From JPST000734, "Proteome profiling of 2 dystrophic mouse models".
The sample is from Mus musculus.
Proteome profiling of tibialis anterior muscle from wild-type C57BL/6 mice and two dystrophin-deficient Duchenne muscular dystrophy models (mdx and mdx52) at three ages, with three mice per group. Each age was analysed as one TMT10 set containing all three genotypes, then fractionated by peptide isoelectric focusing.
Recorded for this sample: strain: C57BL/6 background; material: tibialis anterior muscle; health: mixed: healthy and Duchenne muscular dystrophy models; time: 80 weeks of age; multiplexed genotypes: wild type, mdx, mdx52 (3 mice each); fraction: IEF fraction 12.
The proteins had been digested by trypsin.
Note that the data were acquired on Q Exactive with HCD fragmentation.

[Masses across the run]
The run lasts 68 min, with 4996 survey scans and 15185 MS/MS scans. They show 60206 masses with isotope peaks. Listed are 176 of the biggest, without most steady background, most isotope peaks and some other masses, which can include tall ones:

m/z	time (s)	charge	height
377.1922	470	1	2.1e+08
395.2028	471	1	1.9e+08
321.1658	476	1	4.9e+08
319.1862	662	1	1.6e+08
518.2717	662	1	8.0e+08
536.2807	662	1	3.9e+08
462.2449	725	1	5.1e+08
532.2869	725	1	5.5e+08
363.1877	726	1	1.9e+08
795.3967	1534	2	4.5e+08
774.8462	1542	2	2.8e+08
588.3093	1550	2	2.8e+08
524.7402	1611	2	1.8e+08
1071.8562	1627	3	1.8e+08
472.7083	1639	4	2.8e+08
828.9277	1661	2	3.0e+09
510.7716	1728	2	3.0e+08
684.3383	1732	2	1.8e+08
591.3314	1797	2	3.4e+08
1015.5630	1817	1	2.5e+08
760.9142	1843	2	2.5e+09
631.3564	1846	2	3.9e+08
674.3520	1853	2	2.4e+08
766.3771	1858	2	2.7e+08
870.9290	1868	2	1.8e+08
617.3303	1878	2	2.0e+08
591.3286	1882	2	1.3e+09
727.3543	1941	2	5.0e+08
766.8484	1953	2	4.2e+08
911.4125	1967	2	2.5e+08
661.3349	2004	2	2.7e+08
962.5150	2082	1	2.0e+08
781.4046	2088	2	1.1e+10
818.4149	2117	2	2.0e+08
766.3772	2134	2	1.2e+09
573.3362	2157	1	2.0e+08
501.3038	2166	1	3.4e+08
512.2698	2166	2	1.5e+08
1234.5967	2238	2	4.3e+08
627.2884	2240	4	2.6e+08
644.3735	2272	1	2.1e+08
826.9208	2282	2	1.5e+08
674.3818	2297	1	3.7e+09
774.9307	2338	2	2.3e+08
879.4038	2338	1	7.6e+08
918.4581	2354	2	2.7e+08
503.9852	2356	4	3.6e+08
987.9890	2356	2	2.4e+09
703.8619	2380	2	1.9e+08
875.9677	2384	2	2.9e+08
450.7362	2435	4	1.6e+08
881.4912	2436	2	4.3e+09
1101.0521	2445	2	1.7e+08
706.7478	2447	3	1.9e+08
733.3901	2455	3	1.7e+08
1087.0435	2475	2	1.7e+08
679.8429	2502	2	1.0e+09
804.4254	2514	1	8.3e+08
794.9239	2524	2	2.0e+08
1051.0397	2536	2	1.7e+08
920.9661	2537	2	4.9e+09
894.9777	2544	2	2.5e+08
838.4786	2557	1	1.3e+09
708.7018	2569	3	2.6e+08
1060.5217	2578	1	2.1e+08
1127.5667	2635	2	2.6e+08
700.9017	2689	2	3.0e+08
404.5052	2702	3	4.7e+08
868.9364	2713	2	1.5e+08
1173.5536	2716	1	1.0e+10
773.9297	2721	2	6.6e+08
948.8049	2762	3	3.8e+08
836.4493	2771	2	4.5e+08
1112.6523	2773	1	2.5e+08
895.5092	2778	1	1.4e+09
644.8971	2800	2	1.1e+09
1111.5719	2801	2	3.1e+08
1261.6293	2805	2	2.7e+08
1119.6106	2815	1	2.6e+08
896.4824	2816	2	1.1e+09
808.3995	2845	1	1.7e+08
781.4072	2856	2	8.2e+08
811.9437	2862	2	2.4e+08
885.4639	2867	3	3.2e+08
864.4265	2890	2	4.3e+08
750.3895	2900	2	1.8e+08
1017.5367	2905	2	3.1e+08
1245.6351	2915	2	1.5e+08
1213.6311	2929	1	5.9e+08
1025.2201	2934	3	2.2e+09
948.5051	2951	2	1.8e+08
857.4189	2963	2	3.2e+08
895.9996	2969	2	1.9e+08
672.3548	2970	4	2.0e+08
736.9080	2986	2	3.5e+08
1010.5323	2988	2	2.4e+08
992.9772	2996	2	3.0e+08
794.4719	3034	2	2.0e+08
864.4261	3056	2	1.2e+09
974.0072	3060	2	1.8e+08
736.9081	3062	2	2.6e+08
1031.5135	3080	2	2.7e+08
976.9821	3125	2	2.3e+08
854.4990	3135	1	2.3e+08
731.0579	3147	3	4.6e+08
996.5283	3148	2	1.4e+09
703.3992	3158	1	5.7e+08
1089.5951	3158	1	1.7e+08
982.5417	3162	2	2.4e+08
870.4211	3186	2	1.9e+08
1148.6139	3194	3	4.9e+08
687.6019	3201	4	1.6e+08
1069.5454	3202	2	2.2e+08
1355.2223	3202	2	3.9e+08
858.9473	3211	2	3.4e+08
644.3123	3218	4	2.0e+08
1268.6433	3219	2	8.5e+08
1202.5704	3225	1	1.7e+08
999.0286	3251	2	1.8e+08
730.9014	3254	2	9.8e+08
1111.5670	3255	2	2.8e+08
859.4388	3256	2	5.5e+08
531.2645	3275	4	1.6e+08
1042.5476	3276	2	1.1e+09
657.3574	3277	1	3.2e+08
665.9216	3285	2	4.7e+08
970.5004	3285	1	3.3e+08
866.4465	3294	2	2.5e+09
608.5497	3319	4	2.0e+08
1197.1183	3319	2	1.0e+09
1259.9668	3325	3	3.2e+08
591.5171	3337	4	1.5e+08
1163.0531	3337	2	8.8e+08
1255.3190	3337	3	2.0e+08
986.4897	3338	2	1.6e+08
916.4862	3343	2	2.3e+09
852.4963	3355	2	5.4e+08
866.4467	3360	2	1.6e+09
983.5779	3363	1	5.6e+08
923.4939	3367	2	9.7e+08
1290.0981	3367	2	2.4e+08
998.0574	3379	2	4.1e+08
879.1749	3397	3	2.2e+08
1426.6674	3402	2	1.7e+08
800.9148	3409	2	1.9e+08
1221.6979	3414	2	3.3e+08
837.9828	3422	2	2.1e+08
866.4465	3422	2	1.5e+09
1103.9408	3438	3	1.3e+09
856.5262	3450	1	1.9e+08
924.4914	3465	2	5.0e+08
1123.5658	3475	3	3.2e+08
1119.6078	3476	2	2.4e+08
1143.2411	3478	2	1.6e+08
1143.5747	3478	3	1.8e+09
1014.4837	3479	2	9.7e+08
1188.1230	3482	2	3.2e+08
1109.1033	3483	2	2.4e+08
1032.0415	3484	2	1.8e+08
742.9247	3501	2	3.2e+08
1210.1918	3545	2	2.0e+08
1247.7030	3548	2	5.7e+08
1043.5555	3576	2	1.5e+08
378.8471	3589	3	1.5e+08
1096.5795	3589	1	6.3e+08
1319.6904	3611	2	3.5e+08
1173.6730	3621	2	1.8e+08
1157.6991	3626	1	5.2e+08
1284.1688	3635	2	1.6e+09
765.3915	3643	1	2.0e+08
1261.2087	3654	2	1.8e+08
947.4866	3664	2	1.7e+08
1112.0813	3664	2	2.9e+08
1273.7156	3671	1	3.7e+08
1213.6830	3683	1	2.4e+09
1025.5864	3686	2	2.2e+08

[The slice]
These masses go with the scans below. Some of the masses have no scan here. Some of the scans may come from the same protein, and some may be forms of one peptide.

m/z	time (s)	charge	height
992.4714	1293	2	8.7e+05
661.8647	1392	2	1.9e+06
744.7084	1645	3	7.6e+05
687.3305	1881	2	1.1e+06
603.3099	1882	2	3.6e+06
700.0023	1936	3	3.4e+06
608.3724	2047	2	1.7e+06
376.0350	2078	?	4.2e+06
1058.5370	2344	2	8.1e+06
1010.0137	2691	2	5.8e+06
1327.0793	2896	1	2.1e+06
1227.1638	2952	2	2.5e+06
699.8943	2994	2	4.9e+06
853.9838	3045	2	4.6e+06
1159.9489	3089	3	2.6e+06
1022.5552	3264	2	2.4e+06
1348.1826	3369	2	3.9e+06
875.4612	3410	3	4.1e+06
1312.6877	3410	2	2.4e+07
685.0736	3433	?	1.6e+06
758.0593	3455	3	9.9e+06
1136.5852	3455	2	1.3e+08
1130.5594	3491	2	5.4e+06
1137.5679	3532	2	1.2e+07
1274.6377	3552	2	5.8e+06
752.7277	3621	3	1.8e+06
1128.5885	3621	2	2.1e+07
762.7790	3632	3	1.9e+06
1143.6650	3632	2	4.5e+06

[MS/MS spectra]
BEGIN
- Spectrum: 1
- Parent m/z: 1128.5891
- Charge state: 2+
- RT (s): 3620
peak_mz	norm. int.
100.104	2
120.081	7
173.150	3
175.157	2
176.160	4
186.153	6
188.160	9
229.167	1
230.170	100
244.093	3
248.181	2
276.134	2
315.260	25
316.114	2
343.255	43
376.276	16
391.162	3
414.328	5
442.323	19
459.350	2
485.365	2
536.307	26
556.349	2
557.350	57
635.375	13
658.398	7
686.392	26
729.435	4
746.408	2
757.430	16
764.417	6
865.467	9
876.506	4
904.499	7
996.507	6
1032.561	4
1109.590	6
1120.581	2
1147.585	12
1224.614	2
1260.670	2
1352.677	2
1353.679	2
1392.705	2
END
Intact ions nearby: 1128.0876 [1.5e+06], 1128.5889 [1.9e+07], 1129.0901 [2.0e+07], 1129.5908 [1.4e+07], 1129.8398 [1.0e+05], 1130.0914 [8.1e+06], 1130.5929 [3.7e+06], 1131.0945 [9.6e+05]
Best candidate: (tmt)-LVDEAFQDLMTEVC(cam)K(tmt) 99%
Peaks accounted for: immonium F 120.081; intact tag 230.170; internal QD 244.093; internal FQ 276.134; a1 315.260; internal DEA 316.114; b1 343.255; y1 376.276; internal FQD 391.162; a2 414.328; b2 442.323; y2 536.307; b3 557.350; y3 635.375; a4 658.398; b4 686.392; a5 729.435; y4-18 746.408; b5 757.430; y4 764.417; y5 865.467; a6 876.506; b6 904.499; y6 996.507; b7 1032.561; y7 1109.590; b8 1147.585; y8 1224.614; b9 1260.670; y9 1352.677; y9 iso1 1353.679

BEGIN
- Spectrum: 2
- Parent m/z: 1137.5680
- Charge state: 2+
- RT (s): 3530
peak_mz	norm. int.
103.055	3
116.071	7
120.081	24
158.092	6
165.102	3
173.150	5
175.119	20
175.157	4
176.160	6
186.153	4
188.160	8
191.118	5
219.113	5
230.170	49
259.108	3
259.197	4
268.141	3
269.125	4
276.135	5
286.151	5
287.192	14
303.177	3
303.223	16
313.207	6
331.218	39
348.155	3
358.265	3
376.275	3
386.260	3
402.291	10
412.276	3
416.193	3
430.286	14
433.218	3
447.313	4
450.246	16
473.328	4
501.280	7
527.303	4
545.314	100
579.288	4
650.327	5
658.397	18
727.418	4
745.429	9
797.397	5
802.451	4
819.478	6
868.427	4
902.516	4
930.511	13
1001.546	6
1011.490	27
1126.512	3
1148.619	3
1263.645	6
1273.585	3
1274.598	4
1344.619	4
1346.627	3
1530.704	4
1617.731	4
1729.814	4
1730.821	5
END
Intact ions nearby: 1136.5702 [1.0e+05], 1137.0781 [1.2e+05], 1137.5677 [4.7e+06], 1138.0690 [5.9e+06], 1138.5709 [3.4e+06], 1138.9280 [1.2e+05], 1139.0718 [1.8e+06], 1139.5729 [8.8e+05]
Best candidate: (tmt)-TVDLSGQAFDE(me)AFAEFQR 90%
Peaks accounted for: immonium F 120.081; y1-17 158.092; y1 175.119; internal AF-28 191.118; internal AF 219.113; intact tag 230.170; internal FQ 276.135; y2-17 286.151; y2 303.177; a1 303.223; b1 331.218; internal FAE 348.155; a2 402.291; b2-18 412.276; b2 430.286; y3-17 433.218; y3 450.246; b3-18 527.303; b3 545.314; y4 579.288; y5 650.327; b4 658.397; b5-18 727.418; b5 745.429; y6 797.397; b6 802.451; y7 868.427; a7 902.516; b7 930.511; b8 1001.546; y8 1011.490; y9 1126.512; b9 1148.619; b10 1263.645; y10 1273.585; y10 iso1 1274.598; y11 1344.619; y15 1729.814; y15 iso1 1730.821

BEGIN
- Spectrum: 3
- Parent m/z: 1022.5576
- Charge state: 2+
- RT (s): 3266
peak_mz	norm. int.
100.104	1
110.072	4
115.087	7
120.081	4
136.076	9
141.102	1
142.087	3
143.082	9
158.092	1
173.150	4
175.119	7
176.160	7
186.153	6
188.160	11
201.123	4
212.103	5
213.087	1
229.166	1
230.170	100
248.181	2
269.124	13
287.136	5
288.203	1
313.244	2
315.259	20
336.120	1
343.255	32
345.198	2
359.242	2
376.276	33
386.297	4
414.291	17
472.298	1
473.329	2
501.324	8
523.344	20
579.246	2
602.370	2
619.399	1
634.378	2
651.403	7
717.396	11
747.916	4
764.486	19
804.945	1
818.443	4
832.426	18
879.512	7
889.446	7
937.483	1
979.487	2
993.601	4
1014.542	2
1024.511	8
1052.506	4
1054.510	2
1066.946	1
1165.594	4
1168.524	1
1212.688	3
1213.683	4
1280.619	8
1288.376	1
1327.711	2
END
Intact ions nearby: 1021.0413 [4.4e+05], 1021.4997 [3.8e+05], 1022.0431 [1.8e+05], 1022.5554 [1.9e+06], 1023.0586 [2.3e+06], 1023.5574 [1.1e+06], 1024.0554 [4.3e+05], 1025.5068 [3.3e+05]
Best candidate: (tmt)-LASTDDGYIDLQFK(tmt) 99%
Peaks accounted for: immonium F 120.081; immonium Y 136.076; intact tag 230.170; a1 315.259; internal DGY 336.120; b1 343.255; y1 376.276; a2 386.297; b2 414.291; a3 473.329; b3 501.324; y2 523.344; b4 602.370; y3-17 634.378; y3 651.403; b5 717.396; y4 764.486; b6 832.426; y5 879.512; b7 889.446; a8 1024.511; b8 1052.506; b9 1165.594; y8 1212.688; y8 iso1 1213.683; b10 1280.619; y9 1327.711

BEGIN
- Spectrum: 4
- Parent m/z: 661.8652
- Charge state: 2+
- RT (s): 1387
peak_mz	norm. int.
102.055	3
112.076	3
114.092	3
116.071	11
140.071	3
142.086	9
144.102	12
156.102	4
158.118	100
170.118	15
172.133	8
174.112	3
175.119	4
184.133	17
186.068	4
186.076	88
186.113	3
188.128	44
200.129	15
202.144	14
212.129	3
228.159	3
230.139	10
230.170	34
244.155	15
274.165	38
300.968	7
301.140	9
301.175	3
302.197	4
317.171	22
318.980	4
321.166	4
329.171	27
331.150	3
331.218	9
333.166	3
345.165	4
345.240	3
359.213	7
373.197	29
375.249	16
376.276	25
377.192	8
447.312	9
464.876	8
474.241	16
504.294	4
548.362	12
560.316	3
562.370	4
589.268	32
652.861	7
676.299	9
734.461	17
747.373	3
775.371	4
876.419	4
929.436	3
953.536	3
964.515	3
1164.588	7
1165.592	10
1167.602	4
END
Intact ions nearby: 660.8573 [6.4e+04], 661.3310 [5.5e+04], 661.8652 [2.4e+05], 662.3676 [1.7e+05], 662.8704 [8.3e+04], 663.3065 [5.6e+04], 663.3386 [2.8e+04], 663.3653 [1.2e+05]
Best candidate: (tmt)-EDDSVTAK(tmt) 99%
Peaks accounted for: immonium E 102.055; intact tag 230.170; a1 331.218; b1 359.213; y1 376.276; y2 447.312; b2 474.241; y3 548.362; b3 589.268; precursor-18^2 652.861; b4 676.299; y5 734.461; a5 747.373; b5 775.371; b6 876.419; b7-18 929.436; y7 964.515

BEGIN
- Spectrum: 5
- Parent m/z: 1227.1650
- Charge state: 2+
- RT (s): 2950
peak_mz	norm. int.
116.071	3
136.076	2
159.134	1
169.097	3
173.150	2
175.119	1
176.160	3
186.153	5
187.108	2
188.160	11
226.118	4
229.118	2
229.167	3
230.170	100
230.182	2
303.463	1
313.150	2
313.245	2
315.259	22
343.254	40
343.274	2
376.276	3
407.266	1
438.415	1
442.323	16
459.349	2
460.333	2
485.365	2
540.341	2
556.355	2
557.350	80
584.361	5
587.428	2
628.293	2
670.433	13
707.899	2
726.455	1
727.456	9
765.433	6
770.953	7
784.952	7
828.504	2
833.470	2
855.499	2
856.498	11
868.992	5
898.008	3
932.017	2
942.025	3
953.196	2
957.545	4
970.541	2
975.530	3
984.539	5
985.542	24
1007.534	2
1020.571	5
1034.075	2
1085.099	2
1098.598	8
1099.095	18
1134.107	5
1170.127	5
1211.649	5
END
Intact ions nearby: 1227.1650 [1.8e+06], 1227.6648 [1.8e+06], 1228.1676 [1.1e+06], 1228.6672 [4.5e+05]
Best candidate: (tmt)-IVDLGEEPEK(tmt)PAGSSVEAAP 99%
Peaks accounted for: y1 116.071; y2-18 169.097; y2 187.108; internal PAG 226.118; internal DL 229.118; intact tag 230.170; internal PAGS 313.150; a1 315.259; b1 343.254; b2 442.323; b3 557.350; internal PEK(tmt) 584.361; b4 670.433; b5 727.456; b10^2 784.952; a6 828.504; b11^2 833.470; b6 856.498; b12^2 868.992; b14-18^2 932.017; a7 957.545; b15-18^2 975.530; b15^2 984.539; b7 985.542; b16^2 1034.075; b17^2 1098.598; b17^2 iso1 1099.095; b18^2 1134.107; b9 1211.649

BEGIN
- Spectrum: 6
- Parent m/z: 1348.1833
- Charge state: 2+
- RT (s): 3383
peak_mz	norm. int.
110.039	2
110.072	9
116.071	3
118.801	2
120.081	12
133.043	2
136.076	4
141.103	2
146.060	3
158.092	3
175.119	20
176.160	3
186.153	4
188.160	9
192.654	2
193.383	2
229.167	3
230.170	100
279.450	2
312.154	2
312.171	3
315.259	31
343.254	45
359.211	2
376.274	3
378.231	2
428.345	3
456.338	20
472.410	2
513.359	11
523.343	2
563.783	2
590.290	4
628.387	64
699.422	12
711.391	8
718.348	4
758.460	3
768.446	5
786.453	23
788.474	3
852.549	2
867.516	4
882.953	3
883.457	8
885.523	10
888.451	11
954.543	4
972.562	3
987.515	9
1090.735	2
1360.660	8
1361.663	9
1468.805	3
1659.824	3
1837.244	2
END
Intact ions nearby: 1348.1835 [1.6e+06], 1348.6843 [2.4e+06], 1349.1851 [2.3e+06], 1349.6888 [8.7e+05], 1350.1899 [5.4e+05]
Best candidate: (tmt)-LLGDASVSFTDNC(cam)VVGIQANTER 99%
Peaks accounted for: immonium F 120.081; immonium C(cam) 133.043; y1-17 158.092; y1 175.119; intact tag 230.170; a1 315.259; b1 343.254; a2 428.345; b2 456.338; b3 513.359; y5 590.290; b4 628.387; b5 699.422; y6 718.348; a6 758.460; b6-18 768.446; b6 786.453; b7-18 867.516; b7 885.523; y8 888.451; b8-18 954.543; b8 972.562; y9 987.515; y12 1360.660; y12 iso1 1361.663

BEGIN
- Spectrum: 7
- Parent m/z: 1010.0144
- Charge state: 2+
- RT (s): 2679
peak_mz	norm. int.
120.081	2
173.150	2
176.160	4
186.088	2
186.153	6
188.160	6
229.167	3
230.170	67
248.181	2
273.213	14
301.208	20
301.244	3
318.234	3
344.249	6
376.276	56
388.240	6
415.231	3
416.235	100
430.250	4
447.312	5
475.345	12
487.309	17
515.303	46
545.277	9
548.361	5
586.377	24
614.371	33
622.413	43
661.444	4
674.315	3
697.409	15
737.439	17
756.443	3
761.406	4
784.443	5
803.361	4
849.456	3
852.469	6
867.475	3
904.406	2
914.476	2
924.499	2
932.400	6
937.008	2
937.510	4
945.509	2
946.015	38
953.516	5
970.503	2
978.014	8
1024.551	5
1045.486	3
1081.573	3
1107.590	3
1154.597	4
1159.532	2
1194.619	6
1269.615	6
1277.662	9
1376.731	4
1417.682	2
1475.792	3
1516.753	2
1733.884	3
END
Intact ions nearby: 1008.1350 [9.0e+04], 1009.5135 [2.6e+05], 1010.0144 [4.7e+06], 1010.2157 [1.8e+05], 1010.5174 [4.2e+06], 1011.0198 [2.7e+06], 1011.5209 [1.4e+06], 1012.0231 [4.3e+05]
Best candidate: (tmt)-ADVVM(ox)SM(ox)ATDDFVK(tmt) 99%
Peaks accounted for: immonium F 120.081; intact tag 230.170; a1 273.213; b1 301.208; y1 376.276; a2 388.240; b2 416.235; y2 475.345; a3 487.309; b3 515.303; a4 586.377; b4 614.371; y3 622.413; b5-64 697.409; y4 737.439; b5 761.406; b6-64 784.443; y5 852.469; y6 953.516; precursor-64^2 978.014; y7 1024.551; y8-64 1107.590; y9-64 1194.619
Likely also present: (tmt)-AEDEEEINAELTAK(tmt) (2+), giving b2 430.250; y2 447.312; b3 545.277; y3 548.361; y4 661.444; b4 674.315; b5 803.361; b6 932.400; b7 1045.486; b8 1159.532

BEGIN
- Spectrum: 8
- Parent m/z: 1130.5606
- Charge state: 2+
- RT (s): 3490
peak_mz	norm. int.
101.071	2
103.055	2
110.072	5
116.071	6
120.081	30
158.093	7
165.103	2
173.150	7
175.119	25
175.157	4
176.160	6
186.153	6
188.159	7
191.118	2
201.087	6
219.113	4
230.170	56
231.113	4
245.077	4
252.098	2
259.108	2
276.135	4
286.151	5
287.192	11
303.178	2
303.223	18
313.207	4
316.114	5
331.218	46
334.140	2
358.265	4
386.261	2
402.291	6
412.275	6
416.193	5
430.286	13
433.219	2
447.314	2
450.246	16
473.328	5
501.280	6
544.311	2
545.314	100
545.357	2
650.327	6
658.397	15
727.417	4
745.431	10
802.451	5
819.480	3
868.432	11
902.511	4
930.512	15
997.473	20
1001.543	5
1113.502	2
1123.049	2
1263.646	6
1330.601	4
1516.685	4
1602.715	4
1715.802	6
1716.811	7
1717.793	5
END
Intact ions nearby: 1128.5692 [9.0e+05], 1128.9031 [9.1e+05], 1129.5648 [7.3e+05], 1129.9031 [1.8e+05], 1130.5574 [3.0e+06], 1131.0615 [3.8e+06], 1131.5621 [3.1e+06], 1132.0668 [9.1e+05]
Compared with scan 2, this peptide measures about 14.01 Da lighter. Shared peaks include scan 2's b7, b8, b10, y1, y2, y3, y5 and y7. Moved by the same mass: scan 2's y8 to 997.473, y11 to 1330.601, y15 to 1715.802.
Best candidate: (tmt)-TVDLSGQAFDEAFAEFQR 99%
Peaks accounted for: immonium Q 101.071; immonium F 120.081; y1-17 158.093; y1 175.119; internal AF-28 191.118; internal EA 201.087; internal AF 219.113; intact tag 230.170; internal DE 245.077; internal FQ 276.135; y2-17 286.151; y2 303.178; a1 303.223; internal DEA 316.114; b1 331.218; internal AFD 334.140; a2 402.291; b2-18 412.275; b2 430.286; y3-17 433.219; y3 450.246; b3 545.314; y5 650.327; b4 658.397; b5-18 727.417; b5 745.431; b6 802.451; y7 868.432; a7 902.511; b7 930.512; y8 997.473; b8 1001.543; b10 1263.646; y11 1330.601; y14 1602.715; y15 1715.802; y15 iso1 1716.811

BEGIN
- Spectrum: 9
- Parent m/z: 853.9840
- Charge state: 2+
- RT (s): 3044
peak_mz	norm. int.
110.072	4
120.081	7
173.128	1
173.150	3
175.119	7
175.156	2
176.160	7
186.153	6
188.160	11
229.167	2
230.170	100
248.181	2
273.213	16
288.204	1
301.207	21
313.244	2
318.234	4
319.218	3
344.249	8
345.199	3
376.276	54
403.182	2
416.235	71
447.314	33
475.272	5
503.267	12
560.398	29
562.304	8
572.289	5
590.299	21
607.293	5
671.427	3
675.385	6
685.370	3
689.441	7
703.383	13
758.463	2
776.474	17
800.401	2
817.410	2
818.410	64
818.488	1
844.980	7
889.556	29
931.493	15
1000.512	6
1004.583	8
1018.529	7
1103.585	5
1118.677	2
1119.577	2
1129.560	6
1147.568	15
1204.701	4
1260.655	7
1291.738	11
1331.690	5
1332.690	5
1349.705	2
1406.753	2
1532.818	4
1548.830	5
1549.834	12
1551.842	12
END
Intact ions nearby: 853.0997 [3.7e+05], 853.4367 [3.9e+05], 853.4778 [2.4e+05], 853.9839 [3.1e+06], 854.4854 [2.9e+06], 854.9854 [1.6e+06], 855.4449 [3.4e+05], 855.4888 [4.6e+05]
Best candidate: (tmt)-ADSSLDLSELAK(tmt) 99%
Peaks accounted for: intact tag 230.170; a1 273.213; b1 301.207; y1 376.276; internal DSSL 403.182; b2 416.235; y2 447.314; a3 475.272; b3 503.267; y3 560.398; a4 562.304; b4-18 572.289; b4 590.299; y4-18 671.427; a5 675.385; b5-18 685.370; y4 689.441; b5 703.383; y5-18 758.463; y5 776.474; b6-18 800.401; b6 818.410; precursor-18^2 844.980; y6 889.556; b7 931.493; b8-18 1000.512; y7 1004.583; b8 1018.529; a9 1119.577; b9-18 1129.560; b9 1147.568; y9 1204.701; b10 1260.655; y10 1291.738; b11 1331.690; b11 iso1 1332.690; y11 1406.753

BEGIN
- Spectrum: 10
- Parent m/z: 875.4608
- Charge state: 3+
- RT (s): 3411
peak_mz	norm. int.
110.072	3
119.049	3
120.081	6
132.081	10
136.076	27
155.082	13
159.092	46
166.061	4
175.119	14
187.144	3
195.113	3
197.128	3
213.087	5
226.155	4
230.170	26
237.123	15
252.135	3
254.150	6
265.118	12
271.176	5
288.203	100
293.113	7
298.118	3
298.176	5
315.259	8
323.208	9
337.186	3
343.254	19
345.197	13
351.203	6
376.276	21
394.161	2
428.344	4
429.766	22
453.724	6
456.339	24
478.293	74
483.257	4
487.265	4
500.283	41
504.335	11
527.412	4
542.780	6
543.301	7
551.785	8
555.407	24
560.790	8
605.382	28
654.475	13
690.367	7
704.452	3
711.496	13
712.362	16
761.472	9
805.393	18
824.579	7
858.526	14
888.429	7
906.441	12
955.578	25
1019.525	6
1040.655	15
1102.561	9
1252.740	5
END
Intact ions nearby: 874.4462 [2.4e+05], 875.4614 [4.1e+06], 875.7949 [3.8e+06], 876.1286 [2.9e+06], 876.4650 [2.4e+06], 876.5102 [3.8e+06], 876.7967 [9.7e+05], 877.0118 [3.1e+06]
Best candidate: (tmt)-DPTFDTITYEWAPPGVTQK(tmt) 99%
Peaks accounted for: immonium F 120.081; immonium Y 136.076; internal PG 155.082; immonium W 159.092; internal PP 195.113; intact tag 230.170; internal TY-28 237.123; internal PPG 252.135; internal PGV 254.150; internal TY 265.118; internal YE 293.113; b1 345.197; internal PPGV 351.203; y1 376.276; internal TYE 394.161; y6^2 429.766; y7^2 478.293; internal PGVTQ 483.257; y2 504.335; b3 543.301; y3 605.382; b4 690.367; y4 704.452; y5 761.472; b5 805.393; y6 858.526; b6-18 888.429; b6 906.441; y7 955.578; b7 1019.525; b8-18 1102.561

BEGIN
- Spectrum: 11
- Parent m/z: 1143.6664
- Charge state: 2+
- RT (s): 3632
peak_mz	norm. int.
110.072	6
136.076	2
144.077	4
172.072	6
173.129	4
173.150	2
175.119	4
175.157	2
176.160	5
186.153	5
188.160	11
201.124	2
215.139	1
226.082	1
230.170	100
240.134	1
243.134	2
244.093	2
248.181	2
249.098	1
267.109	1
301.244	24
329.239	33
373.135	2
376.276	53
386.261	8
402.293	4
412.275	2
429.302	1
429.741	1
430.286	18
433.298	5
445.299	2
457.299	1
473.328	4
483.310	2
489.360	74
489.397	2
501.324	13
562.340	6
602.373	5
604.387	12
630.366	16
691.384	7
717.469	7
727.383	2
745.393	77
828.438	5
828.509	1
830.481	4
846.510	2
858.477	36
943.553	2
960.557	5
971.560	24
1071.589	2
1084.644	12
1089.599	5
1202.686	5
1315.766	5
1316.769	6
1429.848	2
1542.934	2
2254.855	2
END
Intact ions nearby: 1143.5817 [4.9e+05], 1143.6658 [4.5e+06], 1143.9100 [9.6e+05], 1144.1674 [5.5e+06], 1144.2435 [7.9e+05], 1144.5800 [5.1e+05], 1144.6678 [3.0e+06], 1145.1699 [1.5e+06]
Best candidate: (tmt)-VTAEDLILIENELDIK(tmt) 99%
Peaks accounted for: internal IE-28 215.139; internal EN-18 226.082; intact tag 230.170; internal IE 243.134; internal EN 244.093; a1 301.244; b1 329.239; internal ENE 373.135; y1 376.276; a2 402.293; b2-18 412.275; b2 430.286; a3 473.328; b3-18 483.310; y2 489.360; b3 501.324; a4 602.373; y3 604.387; b4 630.366; y4 717.469; b5-18 727.383; b5 745.393; y5-18 828.509; a6 830.481; y5 846.510; b6 858.477; y6 960.557; b7 971.560; y7-18 1071.589; b8 1084.644; y7 1089.599; y8 1202.686; y9 1315.766; y9 iso1 1316.769

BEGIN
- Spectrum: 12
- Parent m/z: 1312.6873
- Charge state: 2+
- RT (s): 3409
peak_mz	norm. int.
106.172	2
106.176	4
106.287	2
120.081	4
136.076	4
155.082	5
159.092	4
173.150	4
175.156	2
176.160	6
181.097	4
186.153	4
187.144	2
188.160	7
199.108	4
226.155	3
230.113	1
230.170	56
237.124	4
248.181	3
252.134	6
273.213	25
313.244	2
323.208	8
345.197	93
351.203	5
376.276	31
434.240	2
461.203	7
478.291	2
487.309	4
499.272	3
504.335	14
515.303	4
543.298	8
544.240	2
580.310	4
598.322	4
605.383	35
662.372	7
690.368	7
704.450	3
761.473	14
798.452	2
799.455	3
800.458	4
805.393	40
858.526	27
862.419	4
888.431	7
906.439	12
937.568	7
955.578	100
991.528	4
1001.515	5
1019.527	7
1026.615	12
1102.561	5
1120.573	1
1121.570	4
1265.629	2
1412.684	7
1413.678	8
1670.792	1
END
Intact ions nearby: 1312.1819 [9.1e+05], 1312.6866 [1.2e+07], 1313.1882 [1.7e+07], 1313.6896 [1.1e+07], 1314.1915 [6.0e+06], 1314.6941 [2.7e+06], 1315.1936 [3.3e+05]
Same neutral mass as scan 10, at another charge and at about the same time. Shared peaks include scan 10's b7, y1, y2, y3, y4, y5, y6 and y7.
Best candidate: (tmt)-DPTFDTITYEWAPPGVTQK(tmt) 99%
Peaks accounted for: immonium F 120.081; immonium Y 136.076; internal PG 155.082; immonium W 159.092; internal PT-18 181.097; internal PT 199.108; internal TQ 230.113; intact tag 230.170; internal PPG 252.134; b1 345.197; internal PPGV 351.203; y1 376.276; internal PTFD 461.203; y2-17 487.309; y2 504.335; a3 515.303; b3 543.298; internal PPGVTQ 580.310; y3 605.383; y10-18^2 662.372; b4 690.368; y4 704.450; y5 761.473; b5 805.393; y6 858.526; b6-18 888.431; b6 906.439; y7-18 937.568; y7 955.578; a7 991.528; b7-18 1001.515; b7 1019.527; y8 1026.615; b8-18 1102.561; b8 1120.573; b9-18 1265.629; b10 1412.684; b10 iso1 1413.678

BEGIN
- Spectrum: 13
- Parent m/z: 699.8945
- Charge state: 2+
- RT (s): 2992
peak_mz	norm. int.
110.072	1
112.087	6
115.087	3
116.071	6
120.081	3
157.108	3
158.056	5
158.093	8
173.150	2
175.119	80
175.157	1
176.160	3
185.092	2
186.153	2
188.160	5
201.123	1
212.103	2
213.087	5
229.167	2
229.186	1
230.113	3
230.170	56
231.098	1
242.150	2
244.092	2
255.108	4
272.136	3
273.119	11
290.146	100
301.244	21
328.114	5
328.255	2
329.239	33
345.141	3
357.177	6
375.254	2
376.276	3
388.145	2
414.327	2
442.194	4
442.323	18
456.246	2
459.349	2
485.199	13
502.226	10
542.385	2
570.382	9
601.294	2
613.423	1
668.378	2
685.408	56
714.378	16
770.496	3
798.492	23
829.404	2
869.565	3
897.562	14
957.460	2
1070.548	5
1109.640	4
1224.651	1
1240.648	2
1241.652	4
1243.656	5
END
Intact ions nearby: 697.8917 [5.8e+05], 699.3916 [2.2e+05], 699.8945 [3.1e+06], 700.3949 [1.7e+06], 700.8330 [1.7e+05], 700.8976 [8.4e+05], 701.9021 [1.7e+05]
Best candidate: (tmt)-VLQDLVPDDR 99%
Peaks accounted for: immonium R-17 112.087; y1-18 157.108; y1-17 158.093; y1 175.119; internal PD-28 185.092; internal PD 213.087; intact tag 230.170; internal LQ 242.150; internal QD 244.092; y2-18 272.136; y2-17 273.119; y2 290.146; a1 301.244; internal PDD 328.114; b1 329.239; internal LQD 357.177; y3-17 388.145; a2 414.327; b2 442.323; internal QDLV 456.246; y4-17 485.199; y4 502.226; a3 542.385; b3 570.382; y5 601.294; b4-17 668.378; b4 685.408; y6 714.378; a5 770.496; b5 798.492; y7 829.404; a6 869.565; b6 897.562; y8 957.460; y9 1070.548; b8 1109.640

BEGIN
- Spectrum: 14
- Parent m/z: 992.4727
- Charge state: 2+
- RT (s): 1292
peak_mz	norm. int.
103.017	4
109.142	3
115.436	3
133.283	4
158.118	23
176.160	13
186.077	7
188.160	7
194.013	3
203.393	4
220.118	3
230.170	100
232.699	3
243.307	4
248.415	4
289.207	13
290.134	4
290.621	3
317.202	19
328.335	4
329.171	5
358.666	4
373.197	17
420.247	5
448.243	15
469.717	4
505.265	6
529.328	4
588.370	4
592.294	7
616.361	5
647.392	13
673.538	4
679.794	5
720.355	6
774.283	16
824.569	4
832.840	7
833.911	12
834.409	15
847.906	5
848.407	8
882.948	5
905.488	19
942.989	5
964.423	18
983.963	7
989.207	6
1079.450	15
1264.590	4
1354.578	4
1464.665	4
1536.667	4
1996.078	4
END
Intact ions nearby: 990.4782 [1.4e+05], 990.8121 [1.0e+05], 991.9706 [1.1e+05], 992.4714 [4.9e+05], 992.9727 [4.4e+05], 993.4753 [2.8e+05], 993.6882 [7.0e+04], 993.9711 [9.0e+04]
Best candidate: (tmt)-SMGSQEDDSGNK(tmt)PSS 99%
Peaks accounted for: intact tag 230.170; a1 289.207; y3 290.134; b1 317.202; a2 420.247; b2 448.243; b3 505.265; internal GNK(tmt) 529.328; b4 592.294; internal SGNK(tmt) 616.361; y4 647.392; b5 720.355; b12^2 847.906; b12^2 iso1 848.407; y7 905.488; b7 964.423; precursor-17^2 983.963; b8 1079.450; y10 1264.590

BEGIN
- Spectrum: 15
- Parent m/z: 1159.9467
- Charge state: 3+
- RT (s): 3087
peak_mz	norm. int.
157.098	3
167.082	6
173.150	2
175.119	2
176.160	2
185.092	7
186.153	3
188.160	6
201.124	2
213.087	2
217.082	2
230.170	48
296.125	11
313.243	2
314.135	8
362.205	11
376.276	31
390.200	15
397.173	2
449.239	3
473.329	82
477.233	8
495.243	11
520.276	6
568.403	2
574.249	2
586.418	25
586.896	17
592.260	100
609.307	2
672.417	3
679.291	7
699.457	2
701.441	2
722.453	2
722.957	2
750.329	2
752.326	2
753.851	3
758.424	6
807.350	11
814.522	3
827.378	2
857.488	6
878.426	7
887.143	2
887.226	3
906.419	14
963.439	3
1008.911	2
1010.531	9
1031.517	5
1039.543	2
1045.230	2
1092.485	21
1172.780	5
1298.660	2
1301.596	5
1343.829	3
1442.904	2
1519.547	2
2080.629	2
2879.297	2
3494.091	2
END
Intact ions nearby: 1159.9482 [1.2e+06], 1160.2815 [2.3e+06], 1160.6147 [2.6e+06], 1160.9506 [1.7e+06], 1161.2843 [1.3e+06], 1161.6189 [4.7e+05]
Best candidate: (tmt)-C(cam)SN(deam)SAGVGEPSETTEVTVVGDK(tmt)LDIPK(tmt) 99%
Peaks accounted for: internal GV 157.098; internal PS-18 167.082; internal PS 185.092; internal VT 201.124; internal SE 217.082; intact tag 230.170; internal EPS-18 296.125; internal EPS 314.135; a1 362.205; y1 376.276; b1 390.200; a2 449.239; y2 473.329; b2 477.233; y3-18 568.403; b3-18 574.249; y3 586.418; b3 592.260; y8^2 672.417; b4 679.291; internal K(tmt)LDI 699.457; y4 701.441; b5 750.329; b6 807.350; y5 814.522; a7 878.426; b7 906.419; b8 963.439; b9 1092.485; y8 1343.829; y9 1442.904

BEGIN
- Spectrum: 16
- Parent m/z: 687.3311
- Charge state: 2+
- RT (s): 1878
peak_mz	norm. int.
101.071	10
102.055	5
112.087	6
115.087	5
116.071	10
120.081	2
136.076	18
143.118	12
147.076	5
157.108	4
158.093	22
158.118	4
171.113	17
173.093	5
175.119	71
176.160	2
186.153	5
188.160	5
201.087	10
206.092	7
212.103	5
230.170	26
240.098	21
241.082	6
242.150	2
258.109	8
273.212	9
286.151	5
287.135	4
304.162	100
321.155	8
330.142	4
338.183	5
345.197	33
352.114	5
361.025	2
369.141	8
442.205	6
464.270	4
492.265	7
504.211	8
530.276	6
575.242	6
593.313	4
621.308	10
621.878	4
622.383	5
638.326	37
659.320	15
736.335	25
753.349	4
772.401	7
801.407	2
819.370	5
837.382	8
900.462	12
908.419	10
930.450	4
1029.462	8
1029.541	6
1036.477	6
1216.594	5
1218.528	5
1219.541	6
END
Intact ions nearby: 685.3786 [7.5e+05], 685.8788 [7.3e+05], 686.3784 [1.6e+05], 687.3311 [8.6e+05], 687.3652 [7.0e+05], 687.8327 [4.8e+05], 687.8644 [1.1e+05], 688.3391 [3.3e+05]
Best candidate: (tmt)-DFEDTAQYR 99%
Peaks accounted for: immonium Q 101.071; immonium E 102.055; immonium R-17 112.087; immonium F 120.081; immonium Y 136.076; y1-18 157.108; y1-17 158.093; internal TA 173.093; y1 175.119; intact tag 230.170; y2-17 321.155; y2 338.183; b1 345.197; a2 464.270; b2 492.265; a3 593.313; b3 621.308; y5 638.326; b4 736.335; y6 753.349; b5-18 819.370; b5 837.382; b6 908.419; y8 1029.462; b7 1036.477

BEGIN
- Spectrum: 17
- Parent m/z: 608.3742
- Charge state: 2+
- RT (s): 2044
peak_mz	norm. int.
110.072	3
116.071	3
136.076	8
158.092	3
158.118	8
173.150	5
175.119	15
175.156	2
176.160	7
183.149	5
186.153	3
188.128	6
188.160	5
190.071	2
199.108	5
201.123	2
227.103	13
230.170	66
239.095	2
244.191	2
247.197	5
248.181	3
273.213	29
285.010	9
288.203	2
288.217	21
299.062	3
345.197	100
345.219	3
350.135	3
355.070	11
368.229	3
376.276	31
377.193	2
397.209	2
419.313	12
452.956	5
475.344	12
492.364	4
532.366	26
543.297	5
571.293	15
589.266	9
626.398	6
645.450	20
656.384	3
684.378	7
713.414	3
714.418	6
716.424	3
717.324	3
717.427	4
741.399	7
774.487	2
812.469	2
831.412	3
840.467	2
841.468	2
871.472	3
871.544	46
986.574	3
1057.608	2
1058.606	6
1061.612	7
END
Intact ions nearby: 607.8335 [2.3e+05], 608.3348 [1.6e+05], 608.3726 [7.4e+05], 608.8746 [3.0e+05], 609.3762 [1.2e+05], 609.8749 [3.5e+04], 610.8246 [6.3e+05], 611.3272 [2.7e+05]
Best candidate: (tmt)-DPELGVK(tmt) 99%
Peaks accounted for: internal PE-28 199.108; internal PE 227.103; intact tag 230.170; b1 345.197; y1 376.276; internal PELG 397.209; y2 475.344; y3 532.366; a3 543.297; b3 571.293; y4 645.450; a4 656.384; b4 684.378; b5 741.399; y5 774.487; a6 812.469; b6 840.467; y6 871.544

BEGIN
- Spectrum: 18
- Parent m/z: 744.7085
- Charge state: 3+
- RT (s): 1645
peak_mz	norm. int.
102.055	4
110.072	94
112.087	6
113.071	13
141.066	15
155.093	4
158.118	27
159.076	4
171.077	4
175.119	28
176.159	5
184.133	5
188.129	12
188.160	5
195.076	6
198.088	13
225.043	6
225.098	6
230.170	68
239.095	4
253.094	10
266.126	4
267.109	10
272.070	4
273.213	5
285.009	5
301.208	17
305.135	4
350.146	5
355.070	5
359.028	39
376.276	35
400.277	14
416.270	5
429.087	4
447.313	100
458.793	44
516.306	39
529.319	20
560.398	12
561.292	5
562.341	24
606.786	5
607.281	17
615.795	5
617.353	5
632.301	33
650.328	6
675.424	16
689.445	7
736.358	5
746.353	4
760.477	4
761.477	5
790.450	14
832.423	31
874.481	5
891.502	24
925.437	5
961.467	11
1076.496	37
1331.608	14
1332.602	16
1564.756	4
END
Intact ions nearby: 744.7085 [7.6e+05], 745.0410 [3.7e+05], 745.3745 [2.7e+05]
Best candidate: (tmt)-AVESTDEDHQTDLDAK(tmt) 99%
Peaks accounted for: immonium E 102.055; immonium H 110.072; internal DH-28 225.098; intact tag 230.170; internal DH 253.094; internal HQ 266.126; a1 273.213; b1 301.208; y1 376.276; b2 400.277; y2 447.313; b3 529.319; y3 562.341; b9^2 607.281; y4 675.424; y5 790.450; b6 832.423; y6-17 874.481; y6 891.502; b7 961.467; b8 1076.496

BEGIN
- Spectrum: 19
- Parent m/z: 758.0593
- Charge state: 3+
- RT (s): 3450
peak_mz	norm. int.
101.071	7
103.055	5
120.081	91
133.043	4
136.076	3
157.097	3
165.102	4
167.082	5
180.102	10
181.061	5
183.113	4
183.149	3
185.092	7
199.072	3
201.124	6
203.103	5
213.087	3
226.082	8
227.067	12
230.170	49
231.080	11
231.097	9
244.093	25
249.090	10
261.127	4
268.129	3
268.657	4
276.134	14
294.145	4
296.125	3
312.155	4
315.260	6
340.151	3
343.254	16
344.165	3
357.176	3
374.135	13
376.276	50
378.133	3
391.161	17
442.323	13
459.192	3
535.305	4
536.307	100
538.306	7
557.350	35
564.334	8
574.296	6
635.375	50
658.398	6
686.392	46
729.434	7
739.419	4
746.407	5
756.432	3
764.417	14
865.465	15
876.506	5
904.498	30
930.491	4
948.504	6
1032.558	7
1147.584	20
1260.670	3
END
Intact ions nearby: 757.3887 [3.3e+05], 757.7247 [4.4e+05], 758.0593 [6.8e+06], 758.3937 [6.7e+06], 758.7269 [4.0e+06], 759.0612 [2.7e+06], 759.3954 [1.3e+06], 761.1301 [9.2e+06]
Compared with scan 1, the neutral mass is about 15.99 Da heavier. Recurring here: that scan's b7, b8, b9, y1, y2, y3, y4 and y5.
Best candidate: (tmt)-LVDEAFQDLM(ox)TEVC(cam)K(tmt) 99%
Peaks accounted for: immonium Q 101.071; immonium F 120.081; immonium C(cam) 133.043; internal TE-28 203.103; internal TE-18 213.087; intact tag 230.170; internal M(ox)T-18 231.080; internal TE 231.097; internal QD 244.093; internal M(ox)T 249.090; internal LM(ox) 261.127; y2^2 268.657; internal FQ 276.134; a1 315.260; b1 343.254; internal QDL 357.176; y1 376.276; internal M(ox)TE 378.133; internal FQD 391.161; b2 442.323; y2 536.307; b3 557.350; y3 635.375; a4 658.398; b4 686.392; b5-18 739.419; y4-18 746.407; y4 764.417; y5 865.465; a6 876.506; b6 904.498; y6-64 948.504; b7 1032.558; b8 1147.584; b9 1260.670

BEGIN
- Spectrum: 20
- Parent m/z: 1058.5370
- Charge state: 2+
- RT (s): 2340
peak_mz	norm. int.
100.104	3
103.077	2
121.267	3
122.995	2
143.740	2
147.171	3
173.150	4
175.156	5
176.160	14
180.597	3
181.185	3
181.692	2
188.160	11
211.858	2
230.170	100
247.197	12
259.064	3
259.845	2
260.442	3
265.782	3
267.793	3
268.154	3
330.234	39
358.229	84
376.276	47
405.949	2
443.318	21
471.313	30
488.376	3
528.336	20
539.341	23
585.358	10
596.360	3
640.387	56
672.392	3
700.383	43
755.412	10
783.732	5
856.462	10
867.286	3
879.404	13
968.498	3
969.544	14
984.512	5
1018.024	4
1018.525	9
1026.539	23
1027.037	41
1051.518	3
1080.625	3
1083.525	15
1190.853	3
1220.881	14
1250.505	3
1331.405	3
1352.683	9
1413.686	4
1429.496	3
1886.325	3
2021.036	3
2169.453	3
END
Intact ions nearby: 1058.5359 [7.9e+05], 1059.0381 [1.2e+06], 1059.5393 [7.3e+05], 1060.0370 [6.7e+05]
Best candidate: (tmt)-QIGGDGM(ox)QDITDTYK(tmt) 99%
Peaks accounted for: intact tag 230.170; a1 330.234; b1 358.229; y1 376.276; a2 443.318; b2 471.313; b3 528.336; y2 539.341; b4 585.358; y3 640.387; a5 672.392; b5 700.383; y4 755.412; y5 856.462; b8-64 968.498; y6 969.544; precursor-64^2 1026.539; precursor-64^2 iso1 1027.037; b9-64 1083.525; y10-64 1352.683

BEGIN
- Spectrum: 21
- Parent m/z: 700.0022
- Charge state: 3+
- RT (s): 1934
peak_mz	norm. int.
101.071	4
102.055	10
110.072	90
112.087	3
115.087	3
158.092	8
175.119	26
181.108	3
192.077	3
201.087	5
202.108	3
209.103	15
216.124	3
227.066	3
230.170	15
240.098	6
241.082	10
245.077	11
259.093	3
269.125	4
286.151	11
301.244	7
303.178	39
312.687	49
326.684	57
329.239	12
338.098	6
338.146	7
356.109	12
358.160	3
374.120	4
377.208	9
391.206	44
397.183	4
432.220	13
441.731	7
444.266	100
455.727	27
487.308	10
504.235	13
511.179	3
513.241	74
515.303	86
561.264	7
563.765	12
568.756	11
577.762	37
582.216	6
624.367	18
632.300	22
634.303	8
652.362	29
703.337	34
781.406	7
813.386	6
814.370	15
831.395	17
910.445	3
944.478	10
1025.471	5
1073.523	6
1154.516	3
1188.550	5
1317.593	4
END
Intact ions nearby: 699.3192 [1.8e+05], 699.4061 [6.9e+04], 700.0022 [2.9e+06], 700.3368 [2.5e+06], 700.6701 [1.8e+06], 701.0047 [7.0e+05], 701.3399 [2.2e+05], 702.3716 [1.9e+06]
Best candidate: (tmt)-VDAHEEDELQAAEEQR 99%
Peaks accounted for: immonium Q 101.071; immonium E 102.055; immonium H 110.072; immonium R-17 112.087; y1-17 158.092; y1 175.119; internal AH-28 181.108; internal AE 201.087; internal AH 209.103; internal ED-18 227.066; intact tag 230.170; internal EE-18 241.082; internal ED 245.077; internal EE 259.093; y2-17 286.151; a1 301.244; y2 303.178; b4^2 326.684; b1 329.239; internal AHE 338.146; internal EED-18 356.109; internal DEL 358.160; internal EED 374.120; b5^2 391.206; y3 432.220; b2 444.266; b6^2 455.727; a3 487.308; b7-18^2 504.235; internal HEED 511.179; b7^2 513.241; b3 515.303; y4 561.264; b8-18^2 568.756; b8^2 577.762; a4 624.367; y5 632.300; b9^2 634.303; b4 652.362; y6 703.337; b5 781.406; y7-18 813.386; y7-17 814.370; y7 831.395; b6 910.445; y8 944.478; b7 1025.471; y9 1073.523; b8 1154.516; y10 1188.550; y11 1317.593

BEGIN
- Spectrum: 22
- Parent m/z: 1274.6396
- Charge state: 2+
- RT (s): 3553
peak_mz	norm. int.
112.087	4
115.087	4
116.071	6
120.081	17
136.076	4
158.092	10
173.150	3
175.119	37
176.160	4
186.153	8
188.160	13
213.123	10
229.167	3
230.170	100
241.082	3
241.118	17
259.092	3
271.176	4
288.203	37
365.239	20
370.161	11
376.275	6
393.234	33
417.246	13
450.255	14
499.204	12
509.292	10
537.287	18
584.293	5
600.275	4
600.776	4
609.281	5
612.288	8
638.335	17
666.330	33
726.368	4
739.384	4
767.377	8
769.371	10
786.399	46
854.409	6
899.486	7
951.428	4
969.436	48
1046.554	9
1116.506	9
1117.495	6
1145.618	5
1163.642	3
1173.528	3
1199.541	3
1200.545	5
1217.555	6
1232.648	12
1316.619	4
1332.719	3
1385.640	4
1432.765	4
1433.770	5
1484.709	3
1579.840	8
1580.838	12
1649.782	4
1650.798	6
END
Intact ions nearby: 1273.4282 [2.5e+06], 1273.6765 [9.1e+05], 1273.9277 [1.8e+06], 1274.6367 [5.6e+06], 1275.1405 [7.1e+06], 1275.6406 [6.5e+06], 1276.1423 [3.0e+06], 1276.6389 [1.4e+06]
Best candidate: (tmt)-YGSETSDFTVSVFIPE(me)EELR 45%; (tmt)-YGSETSDFTVSVFIPEE(me)ELR 45%; something else 10%
Peaks accounted for under the best match: immonium R-17 112.087; immonium F 120.081; immonium Y 136.076; y1-17 158.092; y1 175.119; internal PE(me)-28 213.123; intact tag 230.170; internal EE-18 241.082; internal PE(me) 241.118; internal EE 259.092; y2-17 271.176; y2 288.203; a1 365.239; internal PE(me)E 370.161; b1 393.234; y3 417.246; b2 450.255; internal PE(me)EE 499.204; a3 509.292; b3 537.287; internal PE(me)EEL 612.288; a4 638.335; b4 666.330; a5 739.384; b5 767.377; y6-17 769.371; y6 786.399; b6 854.409; y7 899.486; b7-18 951.428; b7 969.436; y8 1046.554; b8 1116.506; y9 1145.618; b9-18 1199.541; b9-18 iso1 1200.545; b9 1217.555; y10 1232.648; b10 1316.619; b11-18 1385.640; y12 1432.765; y12 iso1 1433.770; b12-18 1484.709; y13 1579.840; y13 iso1 1580.838; b13 1649.782; b13 iso1 1650.798

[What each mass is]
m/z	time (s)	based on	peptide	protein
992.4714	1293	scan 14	(tmt)-SMGSQEDDSGNK(tmt)PSS	Cops3
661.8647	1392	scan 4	(tmt)-EDDSVTAK(tmt)	Git2
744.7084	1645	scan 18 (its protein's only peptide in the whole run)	(tmt)-AVESTDEDHQTDLDAK(tmt)	Hirip3 (rests on one peptide)
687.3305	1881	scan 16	(tmt)-DFEDTAQYR	Myom1
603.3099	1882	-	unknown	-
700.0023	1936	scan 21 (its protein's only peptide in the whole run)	(tmt)-VDAHEEDELQAAEEQR	Ccdc93 (rests on one peptide)
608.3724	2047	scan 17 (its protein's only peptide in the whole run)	(tmt)-DPELGVK(tmt)	Tufm (rests on one peptide)
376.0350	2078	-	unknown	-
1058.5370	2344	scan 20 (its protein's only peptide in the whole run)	(tmt)-QIGGDGM(ox)QDITDTYK(tmt)	F13a1 (rests on one peptide)
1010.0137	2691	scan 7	(tmt)-ADVVM(ox)SM(ox)ATDDFVK(tmt)	Hsdl2
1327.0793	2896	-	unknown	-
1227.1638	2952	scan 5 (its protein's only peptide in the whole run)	(tmt)-IVDLGEEPEK(tmt)PAGSSVEAAP	Trim16 (rests on one peptide)
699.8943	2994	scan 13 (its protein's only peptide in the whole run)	(tmt)-VLQDLVPDDR	Znf512 (rests on one peptide)
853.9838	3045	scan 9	(tmt)-ADSSLDLSELAK(tmt)	a variant or close relative of Git2
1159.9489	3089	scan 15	(tmt)-C(cam)SN(deam)SAGVGEPSETTEVTVVGDK(tmt)LDIPK(tmt)	Myom1
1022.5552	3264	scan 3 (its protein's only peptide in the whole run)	(tmt)-LASTDDGYIDLQFK(tmt)	Tmem230 (rests on one peptide)
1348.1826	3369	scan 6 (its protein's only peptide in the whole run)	(tmt)-LLGDASVSFTDNC(cam)VVGIQANTER	Fh (rests on one peptide)
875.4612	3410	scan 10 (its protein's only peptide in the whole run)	(tmt)-DPTFDTITYEWAPPGVTQK(tmt)	Lmcd1 (rests on one peptide)
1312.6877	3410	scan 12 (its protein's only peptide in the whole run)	(tmt)-DPTFDTITYEWAPPGVTQK(tmt)	Lmcd1 (rests on one peptide)
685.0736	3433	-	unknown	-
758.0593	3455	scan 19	(tmt)-LVDEAFQDLM(ox)TEVC(cam)K(tmt)	Myom1
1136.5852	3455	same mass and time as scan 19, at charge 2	(tmt)-LVDEAFQDLM(ox)TEVC(cam)K(tmt)	Myom1
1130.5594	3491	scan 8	(tmt)-TVDLSGQAFDEAFAEFQR	Myom1
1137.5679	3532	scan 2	(tmt)-TVDLSGQAFDE(me)AFAEFQR	Myom1
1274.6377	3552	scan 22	(tmt)-YGSETSDFTVSVFIPE(me)EELR (site uncertain)	Myom1
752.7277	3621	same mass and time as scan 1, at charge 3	(tmt)-LVDEAFQDLMTEVC(cam)K(tmt)	Myom1
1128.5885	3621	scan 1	(tmt)-LVDEAFQDLMTEVC(cam)K(tmt)	Myom1
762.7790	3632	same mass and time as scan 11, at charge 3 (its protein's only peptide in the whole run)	(tmt)-VTAEDLILIENELDIK(tmt)	Mrpl21 (rests on one peptide)
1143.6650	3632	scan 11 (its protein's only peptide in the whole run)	(tmt)-VTAEDLILIENELDIK(tmt)	Mrpl21 (rests on one peptide)

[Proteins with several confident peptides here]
- Scans 1, 2, 8, 15, 16, 19 and 22: 5 peptides of Myomesin-1 (Myom1, Q62234). These scans cover residues 324-332, 694-720, 1425-1439, 1525-1542 and 1634-1653 of its 1667 residues.
- Scans 4 and 9: 2 peptides of ARF GTPase-activating protein GIT2 (Git2, Q9JLQ2) or of its close relatives.